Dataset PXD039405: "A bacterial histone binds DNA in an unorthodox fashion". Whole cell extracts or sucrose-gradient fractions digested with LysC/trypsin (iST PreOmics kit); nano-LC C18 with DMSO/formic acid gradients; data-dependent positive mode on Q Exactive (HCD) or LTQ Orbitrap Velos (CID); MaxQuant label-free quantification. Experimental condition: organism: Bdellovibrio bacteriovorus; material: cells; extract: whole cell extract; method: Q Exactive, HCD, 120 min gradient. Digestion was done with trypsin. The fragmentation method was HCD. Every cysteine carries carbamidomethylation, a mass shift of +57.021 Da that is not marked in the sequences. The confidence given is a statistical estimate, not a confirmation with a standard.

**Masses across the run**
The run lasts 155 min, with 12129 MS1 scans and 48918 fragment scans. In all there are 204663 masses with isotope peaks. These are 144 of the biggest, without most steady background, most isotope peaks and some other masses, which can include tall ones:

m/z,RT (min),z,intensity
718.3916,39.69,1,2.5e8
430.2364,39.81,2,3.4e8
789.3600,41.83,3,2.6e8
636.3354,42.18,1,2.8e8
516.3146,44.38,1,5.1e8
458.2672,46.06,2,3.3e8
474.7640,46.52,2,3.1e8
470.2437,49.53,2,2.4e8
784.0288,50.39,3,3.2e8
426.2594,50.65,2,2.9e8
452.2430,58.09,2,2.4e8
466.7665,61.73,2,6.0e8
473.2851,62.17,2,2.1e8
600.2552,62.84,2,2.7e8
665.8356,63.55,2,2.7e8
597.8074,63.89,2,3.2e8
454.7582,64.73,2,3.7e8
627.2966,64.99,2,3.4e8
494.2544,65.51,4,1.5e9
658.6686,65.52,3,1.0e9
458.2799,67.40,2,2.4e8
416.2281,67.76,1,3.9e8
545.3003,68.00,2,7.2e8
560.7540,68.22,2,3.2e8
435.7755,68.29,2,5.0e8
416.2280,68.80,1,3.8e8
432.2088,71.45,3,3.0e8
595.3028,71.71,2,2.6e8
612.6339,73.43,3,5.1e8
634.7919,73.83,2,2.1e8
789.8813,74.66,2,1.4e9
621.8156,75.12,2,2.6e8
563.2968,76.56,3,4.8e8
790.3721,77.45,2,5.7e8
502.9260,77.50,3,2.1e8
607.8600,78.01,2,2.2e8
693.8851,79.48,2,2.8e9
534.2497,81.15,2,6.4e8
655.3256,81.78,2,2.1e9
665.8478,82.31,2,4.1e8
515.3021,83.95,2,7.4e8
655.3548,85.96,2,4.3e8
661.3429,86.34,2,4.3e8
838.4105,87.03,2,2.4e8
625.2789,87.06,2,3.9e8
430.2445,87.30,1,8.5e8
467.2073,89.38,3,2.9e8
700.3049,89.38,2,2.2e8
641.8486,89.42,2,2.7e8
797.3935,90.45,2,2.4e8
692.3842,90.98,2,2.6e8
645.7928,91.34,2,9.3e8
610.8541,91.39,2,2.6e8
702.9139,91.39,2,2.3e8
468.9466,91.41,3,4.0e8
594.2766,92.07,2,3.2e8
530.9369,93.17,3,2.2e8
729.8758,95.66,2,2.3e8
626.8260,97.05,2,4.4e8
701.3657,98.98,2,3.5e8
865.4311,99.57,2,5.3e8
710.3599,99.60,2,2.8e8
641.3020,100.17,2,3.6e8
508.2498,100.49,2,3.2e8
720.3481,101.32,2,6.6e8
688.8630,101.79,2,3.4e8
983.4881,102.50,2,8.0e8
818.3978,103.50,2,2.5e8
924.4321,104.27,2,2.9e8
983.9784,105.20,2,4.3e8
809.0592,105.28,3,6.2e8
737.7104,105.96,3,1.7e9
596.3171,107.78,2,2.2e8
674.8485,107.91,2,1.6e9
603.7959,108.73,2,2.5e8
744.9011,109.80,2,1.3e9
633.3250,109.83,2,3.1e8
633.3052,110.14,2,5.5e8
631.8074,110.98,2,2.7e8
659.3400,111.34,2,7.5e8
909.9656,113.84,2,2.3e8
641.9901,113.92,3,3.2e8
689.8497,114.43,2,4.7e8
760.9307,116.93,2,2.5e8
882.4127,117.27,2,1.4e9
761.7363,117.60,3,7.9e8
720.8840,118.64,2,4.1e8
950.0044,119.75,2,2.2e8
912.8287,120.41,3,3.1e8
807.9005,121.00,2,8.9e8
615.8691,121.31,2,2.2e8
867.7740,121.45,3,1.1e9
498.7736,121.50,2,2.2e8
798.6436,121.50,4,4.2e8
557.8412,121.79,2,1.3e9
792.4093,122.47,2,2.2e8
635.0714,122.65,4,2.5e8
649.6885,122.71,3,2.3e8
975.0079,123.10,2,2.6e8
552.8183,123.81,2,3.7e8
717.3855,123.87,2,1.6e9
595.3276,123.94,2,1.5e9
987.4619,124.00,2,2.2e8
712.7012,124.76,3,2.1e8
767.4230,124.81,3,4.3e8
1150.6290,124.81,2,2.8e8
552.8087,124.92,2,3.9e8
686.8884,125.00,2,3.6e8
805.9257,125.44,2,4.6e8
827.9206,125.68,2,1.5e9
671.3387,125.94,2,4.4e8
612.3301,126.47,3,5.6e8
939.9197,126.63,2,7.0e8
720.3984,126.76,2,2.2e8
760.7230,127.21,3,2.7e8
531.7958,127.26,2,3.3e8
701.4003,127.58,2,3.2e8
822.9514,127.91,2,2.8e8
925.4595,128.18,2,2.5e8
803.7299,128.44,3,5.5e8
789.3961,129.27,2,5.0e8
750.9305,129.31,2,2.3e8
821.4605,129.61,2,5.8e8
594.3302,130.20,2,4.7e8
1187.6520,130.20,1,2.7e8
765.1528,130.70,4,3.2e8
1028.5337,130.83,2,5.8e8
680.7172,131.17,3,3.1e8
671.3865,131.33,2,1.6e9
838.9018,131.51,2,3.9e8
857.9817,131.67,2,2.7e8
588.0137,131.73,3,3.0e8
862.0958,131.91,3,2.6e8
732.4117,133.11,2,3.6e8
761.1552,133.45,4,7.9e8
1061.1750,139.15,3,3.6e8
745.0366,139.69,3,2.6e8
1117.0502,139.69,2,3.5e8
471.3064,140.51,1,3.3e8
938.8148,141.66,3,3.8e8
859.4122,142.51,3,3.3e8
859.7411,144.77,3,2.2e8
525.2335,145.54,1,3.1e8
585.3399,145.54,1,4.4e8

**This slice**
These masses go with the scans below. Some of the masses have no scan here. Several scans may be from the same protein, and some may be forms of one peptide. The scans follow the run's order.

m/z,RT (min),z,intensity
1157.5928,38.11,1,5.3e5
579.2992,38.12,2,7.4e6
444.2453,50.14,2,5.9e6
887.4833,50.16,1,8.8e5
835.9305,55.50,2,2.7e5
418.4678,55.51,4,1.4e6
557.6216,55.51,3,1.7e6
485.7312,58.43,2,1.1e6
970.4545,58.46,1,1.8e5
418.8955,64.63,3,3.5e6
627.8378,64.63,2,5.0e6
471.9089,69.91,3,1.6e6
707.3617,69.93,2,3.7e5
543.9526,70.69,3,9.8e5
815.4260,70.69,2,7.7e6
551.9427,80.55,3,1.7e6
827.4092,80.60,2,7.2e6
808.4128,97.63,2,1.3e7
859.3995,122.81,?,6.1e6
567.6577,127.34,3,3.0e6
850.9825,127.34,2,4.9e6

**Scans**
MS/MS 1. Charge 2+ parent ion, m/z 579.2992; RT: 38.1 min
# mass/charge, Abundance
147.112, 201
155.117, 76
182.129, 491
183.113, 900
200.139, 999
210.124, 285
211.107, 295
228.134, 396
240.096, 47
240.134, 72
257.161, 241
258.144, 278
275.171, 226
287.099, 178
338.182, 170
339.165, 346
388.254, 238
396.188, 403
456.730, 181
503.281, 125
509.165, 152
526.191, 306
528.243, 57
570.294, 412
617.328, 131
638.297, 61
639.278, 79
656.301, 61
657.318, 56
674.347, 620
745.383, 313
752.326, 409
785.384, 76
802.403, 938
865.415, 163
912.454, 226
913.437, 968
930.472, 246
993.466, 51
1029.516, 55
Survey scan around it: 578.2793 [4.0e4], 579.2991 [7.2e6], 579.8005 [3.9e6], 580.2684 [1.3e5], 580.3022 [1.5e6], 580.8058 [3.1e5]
Fragment matches:
mz,ion
147.112,y_1
275.171,y_2
388.254,y_3
503.281,y_4
617.328,y_5
674.347,y_6
745.383,y_7
802.403,y_8
930.472,y_9
228.134,b_2
257.161,y_2-H2O
258.144,y_2-NH3
657.318,y_6-NH3
785.384,y_8-NH3
912.454,y_9-H2O
913.437,y_9-NH3
456.730,y_9-H2O 2+
210.124,b_2-H2O
211.107,b_2-NH3
338.182,b_3-H2O
339.165,b_3-NH3
396.188,b_4-NH3
752.326,b_8-H2O
865.415,b_9-H2O
993.466,b_10-H2O
200.139,a_2
570.294,precursor-H2O 2+
287.099,GND internal
Peptide matches:
- QVQGAGNDLQK: 99%
From: TIGR03545 family protein (Bd2946, Q6MJ40)

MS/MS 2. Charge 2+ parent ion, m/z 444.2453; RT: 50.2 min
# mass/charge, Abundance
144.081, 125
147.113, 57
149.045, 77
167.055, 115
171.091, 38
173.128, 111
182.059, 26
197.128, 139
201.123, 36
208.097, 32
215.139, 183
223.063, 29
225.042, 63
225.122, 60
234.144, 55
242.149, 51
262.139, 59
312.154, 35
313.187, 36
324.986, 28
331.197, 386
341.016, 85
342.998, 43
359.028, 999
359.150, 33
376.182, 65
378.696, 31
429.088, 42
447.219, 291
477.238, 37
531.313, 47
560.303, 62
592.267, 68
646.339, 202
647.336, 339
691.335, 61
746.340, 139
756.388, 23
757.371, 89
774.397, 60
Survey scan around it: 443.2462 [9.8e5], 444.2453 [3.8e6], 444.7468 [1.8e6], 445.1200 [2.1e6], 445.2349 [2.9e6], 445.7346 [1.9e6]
Fragment matches:
mz,ion
147.113,y_1
234.144,y_2
331.197,y_3
531.313,y_5
646.339,y_6
774.397,y_7
242.149,b_2
313.187,y_3-H2O
756.388,y_7-H2O
757.371,y_7-NH3
378.696,y_7-H2O 2+
225.122,b_2-NH3
Peptide matches:
- LQDSLPSK: 99%
From: TIGR03545 family protein (Bd2946, Q6MJ40)
Probable second peptide in the scan: EISIANDK, charge 2, m/z 445.23; its peaks: y_2 262.139, y_3 376.182, y_4 447.219, y_5 560.303, y_6 647.336

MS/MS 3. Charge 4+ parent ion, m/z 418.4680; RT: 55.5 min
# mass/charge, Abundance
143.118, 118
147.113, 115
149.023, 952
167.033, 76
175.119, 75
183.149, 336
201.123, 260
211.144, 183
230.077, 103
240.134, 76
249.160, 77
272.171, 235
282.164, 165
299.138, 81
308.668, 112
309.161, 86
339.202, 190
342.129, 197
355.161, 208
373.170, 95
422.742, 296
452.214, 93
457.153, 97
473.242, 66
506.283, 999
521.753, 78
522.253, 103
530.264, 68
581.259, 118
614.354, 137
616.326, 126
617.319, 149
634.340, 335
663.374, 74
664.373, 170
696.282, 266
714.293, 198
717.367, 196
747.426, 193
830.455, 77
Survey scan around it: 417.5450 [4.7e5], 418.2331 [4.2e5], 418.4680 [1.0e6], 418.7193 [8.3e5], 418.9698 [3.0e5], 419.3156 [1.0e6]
Fragment matches:
mz,ion
175.119,y_1
272.171,y_2
506.283,y_4
634.340,y_5
747.426,y_6
422.742,y_7 2+
282.164,y_7 3+
373.170,b_3
714.293,b_6
617.319,y_5-NH3
309.161,y_5-NH3 2+
240.134,b_2-H2O
355.161,b_3-H2O
452.214,b_4-H2O
581.259,b_5-H2O
696.282,b_6-H2O
183.149,IP-CO internal
211.144,IP internal
339.202,PLQ internal
342.129,DPE internal
457.153,DPED internal
Peptide matches:
- EKDPEDIPLQPHPR: 99%
From: TIGR03545 family protein (Bd2946, Q6MJ40)

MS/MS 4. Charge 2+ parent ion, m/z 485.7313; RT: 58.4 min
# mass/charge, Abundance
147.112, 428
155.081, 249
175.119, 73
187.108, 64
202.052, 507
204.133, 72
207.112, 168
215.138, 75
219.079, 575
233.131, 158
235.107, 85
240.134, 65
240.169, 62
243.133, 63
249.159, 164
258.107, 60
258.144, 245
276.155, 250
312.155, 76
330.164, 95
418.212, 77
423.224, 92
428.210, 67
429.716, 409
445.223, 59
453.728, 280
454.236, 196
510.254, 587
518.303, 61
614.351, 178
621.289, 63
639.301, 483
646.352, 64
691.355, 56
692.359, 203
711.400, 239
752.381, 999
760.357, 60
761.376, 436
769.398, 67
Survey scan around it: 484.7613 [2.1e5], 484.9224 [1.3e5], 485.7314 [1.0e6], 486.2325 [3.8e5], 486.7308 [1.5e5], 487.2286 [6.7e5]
Fragment matches:
mz,ion
147.112,y_1
276.155,y_2
423.224,y_3
510.254,y_4
639.301,y_5
752.381,y_6
219.079,b_2
258.144,y_2-H2O
621.289,y_5-H2O
155.081,b_2-CH4SO
453.728,precursor-CH4SO 2+
207.112,SF-CO internal
215.138,LE-CO internal
235.107,SF internal
243.133,LE internal
312.155,LES-H2O internal
330.164,LES internal
Peptide matches:
- AM[Oxidation]LESFEK: 99%
From: TIGR03545 family protein (Bd2946, Q6MJ40)

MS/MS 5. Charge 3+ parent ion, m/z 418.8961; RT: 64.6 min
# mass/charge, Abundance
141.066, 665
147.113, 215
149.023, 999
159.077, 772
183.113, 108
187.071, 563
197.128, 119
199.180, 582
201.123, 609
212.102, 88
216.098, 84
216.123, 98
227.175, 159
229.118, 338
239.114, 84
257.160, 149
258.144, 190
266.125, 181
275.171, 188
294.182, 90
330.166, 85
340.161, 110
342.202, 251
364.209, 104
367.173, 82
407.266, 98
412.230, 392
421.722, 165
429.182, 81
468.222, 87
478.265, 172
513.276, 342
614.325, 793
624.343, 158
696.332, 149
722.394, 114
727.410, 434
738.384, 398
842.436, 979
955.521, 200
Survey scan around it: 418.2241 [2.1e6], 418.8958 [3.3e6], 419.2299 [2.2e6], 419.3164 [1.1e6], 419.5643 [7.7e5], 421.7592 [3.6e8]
Fragment matches:
mz,ion
147.113,y_1
275.171,y_2
412.230,y_3
513.276,y_4
614.325,y_5
727.410,y_6
364.209,y_6 2+
842.436,y_7
421.722,y_7 2+
955.521,y_8
478.265,y_8 2+
187.071,b_2
257.160,y_2-H2O
258.144,y_2-NH3
159.077,a_2
199.180,IL-CO internal
201.123,LD-CO internal
227.175,IL internal
229.118,LD internal
239.114,TH internal
266.125,HQ internal
330.166,DIT internal
340.161,TTH internal
342.202,ILD internal
367.173,THQ internal
468.222,TTHQ internal
Peptide matches:
- GEILDITTHQK: 99%
From: TIGR03545 family protein (Bd2946, Q6MJ40)

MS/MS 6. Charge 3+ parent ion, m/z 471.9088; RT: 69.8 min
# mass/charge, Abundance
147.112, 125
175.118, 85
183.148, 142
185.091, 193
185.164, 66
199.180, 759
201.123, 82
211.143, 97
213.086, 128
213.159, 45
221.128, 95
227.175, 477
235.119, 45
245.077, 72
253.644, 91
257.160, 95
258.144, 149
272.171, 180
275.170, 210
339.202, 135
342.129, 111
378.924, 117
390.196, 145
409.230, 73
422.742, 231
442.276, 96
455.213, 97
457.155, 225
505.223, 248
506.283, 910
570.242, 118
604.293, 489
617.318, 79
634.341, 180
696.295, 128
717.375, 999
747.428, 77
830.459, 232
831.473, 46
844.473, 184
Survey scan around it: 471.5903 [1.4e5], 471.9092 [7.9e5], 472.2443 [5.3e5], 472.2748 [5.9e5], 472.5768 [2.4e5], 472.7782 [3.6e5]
Against scan 3, this peptide measures about 257.14 Da lighter. Recurring here: that scan's y_1, y_2, y_4, y_5, y_6 and y_7 2+. Moved by the same mass: that scan's b_6 to 457.155 (b_4 here).
Fragment matches:
mz,ion
175.118,y_1
272.171,y_2
409.230,y_3
506.283,y_4
253.644,y_4 2+
634.341,y_5
747.428,y_6
844.473,y_7
422.742,y_7 2+
213.086,b_2
342.129,b_3
457.155,b_4
570.242,b_5
617.318,y_5-NH3
185.091,a_2
339.202,PLQ internal
455.213,PEDI internal
Peptide matches:
- DPEDIPLQPHPR: 99%
From: TIGR03545 family protein (Bd2946, Q6MJ40)
Probable second peptide in the scan: ILIVDDQK, charge 2, m/z 472.28; its peaks: y_1 147.112, b_2 227.175, y_2 275.170, y_3 390.196, y_4 505.223, y_5 604.293, y_6 717.375, y_7 830.459

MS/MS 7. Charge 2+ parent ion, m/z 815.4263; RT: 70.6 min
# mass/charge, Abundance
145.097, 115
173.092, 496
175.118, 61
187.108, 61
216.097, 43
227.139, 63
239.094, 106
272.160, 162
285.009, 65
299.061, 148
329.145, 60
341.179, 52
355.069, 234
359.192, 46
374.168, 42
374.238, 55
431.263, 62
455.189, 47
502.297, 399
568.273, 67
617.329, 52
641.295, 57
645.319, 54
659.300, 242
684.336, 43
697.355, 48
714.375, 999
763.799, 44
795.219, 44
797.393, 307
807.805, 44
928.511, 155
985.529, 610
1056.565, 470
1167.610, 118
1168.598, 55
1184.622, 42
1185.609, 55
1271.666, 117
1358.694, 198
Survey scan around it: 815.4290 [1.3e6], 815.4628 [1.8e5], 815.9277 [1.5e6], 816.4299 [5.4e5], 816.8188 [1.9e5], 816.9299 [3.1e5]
Fragment matches:
mz,ion
374.238,y_3
431.263,y_4
502.297,y_5
617.329,y_6
714.375,y_7
928.511,y_9
985.529,y_10
1056.565,y_11
1184.622,y_12
1271.666,y_13
1358.694,y_14
173.092,b_2
272.160,b_3
359.192,b_4
645.319,b_7
697.355,y_7-NH3
1167.610,y_12-NH3
341.179,b_4-H2O
684.336,b_8-H2O
145.097,a_2
187.108,VS internal
216.097,SQ internal
374.168,SSQA internal
455.189,PDAGN internal
568.273,PDAGNI internal
Peptide matches:
- TAVSSQAGLTPDAGNIK: 99%
From: TIGR03545 family protein (Bd2946, Q6MJ40)

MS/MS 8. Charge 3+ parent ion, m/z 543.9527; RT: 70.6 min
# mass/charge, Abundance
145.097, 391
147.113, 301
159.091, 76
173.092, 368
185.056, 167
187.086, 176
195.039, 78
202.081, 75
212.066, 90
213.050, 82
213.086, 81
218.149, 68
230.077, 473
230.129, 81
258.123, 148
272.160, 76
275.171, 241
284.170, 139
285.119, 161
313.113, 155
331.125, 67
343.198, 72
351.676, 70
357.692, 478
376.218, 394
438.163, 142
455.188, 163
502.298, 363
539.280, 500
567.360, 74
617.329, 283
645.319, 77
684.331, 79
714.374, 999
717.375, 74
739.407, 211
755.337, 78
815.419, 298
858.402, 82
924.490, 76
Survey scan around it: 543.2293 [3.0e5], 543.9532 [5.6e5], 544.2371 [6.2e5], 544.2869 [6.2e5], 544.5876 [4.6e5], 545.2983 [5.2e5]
Same neutral mass as scan 7, at another charge and at about the same time. Recurring here: scan 7's b_2, b_3, b_7, y_5, y_6 and y_7.
Fragment matches:
mz,ion
147.113,y_1
502.298,y_5
617.329,y_6
714.374,y_7
357.692,y_7 2+
173.092,b_2
272.160,b_3
645.319,b_7
815.419,b_9
684.331,b_8-H2O
145.097,a_2
213.086,PD internal
343.198,AGLT internal
455.188,PDAGN internal
Peptide matches:
- TAVSSQAGLTPDAGNIK: 99%
From: TIGR03545 family protein (Bd2946, Q6MJ40)

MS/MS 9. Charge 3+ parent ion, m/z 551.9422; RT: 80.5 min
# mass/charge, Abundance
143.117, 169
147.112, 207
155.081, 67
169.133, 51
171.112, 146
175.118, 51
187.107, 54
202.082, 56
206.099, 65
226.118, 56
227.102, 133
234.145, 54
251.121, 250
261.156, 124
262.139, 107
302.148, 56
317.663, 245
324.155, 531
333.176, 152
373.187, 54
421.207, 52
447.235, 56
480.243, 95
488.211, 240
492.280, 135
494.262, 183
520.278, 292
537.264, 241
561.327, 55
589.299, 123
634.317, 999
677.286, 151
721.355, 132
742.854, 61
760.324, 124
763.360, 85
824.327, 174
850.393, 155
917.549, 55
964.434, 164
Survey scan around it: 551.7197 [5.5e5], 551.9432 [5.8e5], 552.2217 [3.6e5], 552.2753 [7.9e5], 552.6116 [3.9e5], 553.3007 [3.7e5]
Fragment matches:
mz,ion
147.112,y_1
262.139,y_2
333.176,y_3
480.243,y_4
537.264,y_5
634.317,y_6
317.663,y_6 2+
763.360,y_7
964.434,y_9
171.112,b_2
494.262,b_5
143.117,a_2
155.081,PG internal
187.107,VS internal
202.082,SN internal
227.102,PE internal
302.148,PGF internal
324.155,PPE internal
373.187,PGFA internal
421.207,PPEP internal
488.211,PGFAD internal
520.278,PPEPV internal
Peptide matches:
- VAPPEPVSNEPGFADK: 99%
From: TIGR03545 family protein (Bd2946, Q6MJ40)

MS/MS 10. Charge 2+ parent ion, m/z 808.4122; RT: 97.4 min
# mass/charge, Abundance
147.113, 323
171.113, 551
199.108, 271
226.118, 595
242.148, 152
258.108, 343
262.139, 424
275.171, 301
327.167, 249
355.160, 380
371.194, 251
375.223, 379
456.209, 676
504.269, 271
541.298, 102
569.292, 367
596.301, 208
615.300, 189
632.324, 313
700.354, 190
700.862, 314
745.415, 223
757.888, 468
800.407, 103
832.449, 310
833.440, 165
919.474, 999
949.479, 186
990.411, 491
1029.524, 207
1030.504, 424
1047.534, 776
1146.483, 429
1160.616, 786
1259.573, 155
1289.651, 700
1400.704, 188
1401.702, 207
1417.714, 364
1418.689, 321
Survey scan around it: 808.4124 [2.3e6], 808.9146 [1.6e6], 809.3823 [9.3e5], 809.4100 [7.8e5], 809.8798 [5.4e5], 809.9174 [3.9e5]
Fragment matches:
mz,ion
147.113,y_1
262.139,y_2
375.223,y_3
504.269,y_4
632.324,y_5
745.415,y_6
832.449,y_7
919.474,y_8
1047.534,y_9
1160.616,y_10
1289.651,y_11
1417.714,y_12
757.888,y_13 2+
199.108,b_2
327.167,b_3
456.209,b_4
569.292,b_5
615.300,y_5-NH3
1029.524,y_9-H2O
1030.504,y_9-NH3
1400.704,y_12-NH3
700.354,y_12-H2O 2+
171.113,a_2
541.298,a_5
226.118,PQ internal
242.148,LQ internal
258.108,QE internal
355.160,PQE internal
371.194,QEL internal
596.301,PQELQ internal
1401.702,y_12-NH3 isotope
Peptide matches:
- TPQELQSSLQELDK: 99%
From: TIGR03545 family protein (Bd2946, Q6MJ40)

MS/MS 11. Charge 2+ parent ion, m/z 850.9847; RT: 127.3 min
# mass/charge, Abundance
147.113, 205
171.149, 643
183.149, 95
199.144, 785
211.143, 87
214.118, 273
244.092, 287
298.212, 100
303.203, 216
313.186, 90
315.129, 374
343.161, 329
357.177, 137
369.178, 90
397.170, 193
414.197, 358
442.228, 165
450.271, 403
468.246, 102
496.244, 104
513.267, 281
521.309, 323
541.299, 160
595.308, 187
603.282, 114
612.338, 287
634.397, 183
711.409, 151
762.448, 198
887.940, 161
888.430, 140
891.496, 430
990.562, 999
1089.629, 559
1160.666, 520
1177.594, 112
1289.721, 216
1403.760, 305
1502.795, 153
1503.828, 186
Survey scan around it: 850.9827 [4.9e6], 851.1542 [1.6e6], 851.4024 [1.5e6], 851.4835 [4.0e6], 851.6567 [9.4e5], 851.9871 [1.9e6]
Fragment matches:
mz,ion
147.113,y_1
303.203,y_3
450.271,y_4
521.309,y_5
634.397,y_6
762.448,y_7
891.496,y_8
990.562,y_9
1089.629,y_10
1160.666,y_11
1289.721,y_12
1403.760,y_13
199.144,b_2
298.212,b_3
541.299,b_5
612.338,b_6
711.409,b_7
595.308,b_6-NH3
171.149,a_2
214.118,VN internal
244.092,NE internal
313.186,VVN internal
315.129,NEA internal
343.161,VNE internal
357.177,VEQ internal
414.197,VNEA internal
442.228,VVNE internal
Peptide matches:
- VVVNEAVVEQIAFGVK: 99%
From: TIGR03545 family protein (Bd2946, Q6MJ40)

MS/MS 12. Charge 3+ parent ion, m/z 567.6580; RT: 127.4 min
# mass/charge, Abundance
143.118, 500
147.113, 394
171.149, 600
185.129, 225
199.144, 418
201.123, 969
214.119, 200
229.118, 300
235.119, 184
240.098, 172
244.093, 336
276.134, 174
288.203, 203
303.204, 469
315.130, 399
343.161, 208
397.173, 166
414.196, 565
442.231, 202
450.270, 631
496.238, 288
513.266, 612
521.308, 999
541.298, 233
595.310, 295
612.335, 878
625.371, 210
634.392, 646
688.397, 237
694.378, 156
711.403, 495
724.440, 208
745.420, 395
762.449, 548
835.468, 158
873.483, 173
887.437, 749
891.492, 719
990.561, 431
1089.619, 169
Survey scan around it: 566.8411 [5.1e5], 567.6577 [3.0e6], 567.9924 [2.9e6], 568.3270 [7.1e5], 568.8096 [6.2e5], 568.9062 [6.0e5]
Same neutral mass as scan 11, in a different charge state and at about the same time. Shared peaks include scan 11's y_1, y_3, y_4, y_5, y_6, y_7, y_8 and y_9.
Fragment matches:
mz,ion
147.113,y_1
303.204,y_3
450.270,y_4
521.308,y_5
634.392,y_6
762.449,y_7
891.492,y_8
990.561,y_9
199.144,b_2
541.298,b_5
612.335,b_6
711.403,b_7
745.420,y_7-NH3
873.483,y_8-H2O
595.310,b_6-NH3
694.378,b_7-NH3
171.149,a_2
185.129,IA internal
201.123,VE-CO internal
214.119,VN internal
229.118,VE internal
244.093,NE internal
276.134,AFG internal
315.130,NEA internal
343.161,VNE internal
414.196,VNEA internal
442.231,VVNE internal
Peptide matches:
- VVVNEAVVEQIAFGVK: 99%
From: TIGR03545 family protein (Bd2946, Q6MJ40)

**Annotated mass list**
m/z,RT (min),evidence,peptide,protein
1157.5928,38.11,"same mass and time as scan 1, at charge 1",QVQGAGNDLQK,TIGR03545 family protein (Q6MJ40)
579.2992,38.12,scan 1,QVQGAGNDLQK,TIGR03545 family protein (Q6MJ40)
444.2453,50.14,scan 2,LQDSLPSK,TIGR03545 family protein (Q6MJ40)
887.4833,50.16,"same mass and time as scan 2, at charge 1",LQDSLPSK,TIGR03545 family protein (Q6MJ40)
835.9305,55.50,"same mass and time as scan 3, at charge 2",EKDPEDIPLQPHPR,TIGR03545 family protein (Q6MJ40)
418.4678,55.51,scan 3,EKDPEDIPLQPHPR,TIGR03545 family protein (Q6MJ40)
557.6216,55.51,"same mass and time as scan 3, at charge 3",EKDPEDIPLQPHPR,TIGR03545 family protein (Q6MJ40)
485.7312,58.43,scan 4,AM[Oxidation]LESFEK,TIGR03545 family protein (Q6MJ40)
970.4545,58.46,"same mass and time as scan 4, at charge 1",AM[Oxidation]LESFEK,TIGR03545 family protein (Q6MJ40)
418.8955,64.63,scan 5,GEILDITTHQK,TIGR03545 family protein (Q6MJ40)
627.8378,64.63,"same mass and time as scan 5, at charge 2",GEILDITTHQK,TIGR03545 family protein (Q6MJ40)
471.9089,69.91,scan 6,DPEDIPLQPHPR,TIGR03545 family protein (Q6MJ40)
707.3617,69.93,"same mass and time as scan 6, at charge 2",DPEDIPLQPHPR,TIGR03545 family protein (Q6MJ40)
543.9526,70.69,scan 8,TAVSSQAGLTPDAGNIK,TIGR03545 family protein (Q6MJ40)
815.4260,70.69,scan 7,TAVSSQAGLTPDAGNIK,TIGR03545 family protein (Q6MJ40)
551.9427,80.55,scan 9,VAPPEPVSNEPGFADK,TIGR03545 family protein (Q6MJ40)
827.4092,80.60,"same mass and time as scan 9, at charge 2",VAPPEPVSNEPGFADK,TIGR03545 family protein (Q6MJ40)
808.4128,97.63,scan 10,TPQELQSSLQELDK,TIGR03545 family protein (Q6MJ40)
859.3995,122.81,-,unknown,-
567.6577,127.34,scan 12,VVVNEAVVEQIAFGVK,TIGR03545 family protein (Q6MJ40)
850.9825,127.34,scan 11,VVVNEAVVEQIAFGVK,TIGR03545 family protein (Q6MJ40)

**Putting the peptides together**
- Scans 1, 2, 3, 4, 5, 6, 7, 8, 9, 10, 11 and 12: 10 peptides of TIGR03545 family protein (Bd2946, Q6MJ40). These scans cover residues 112-127, 134-149, 186-201, 240-253, 264-274, 347-360 and 382-409 of its 651 residues.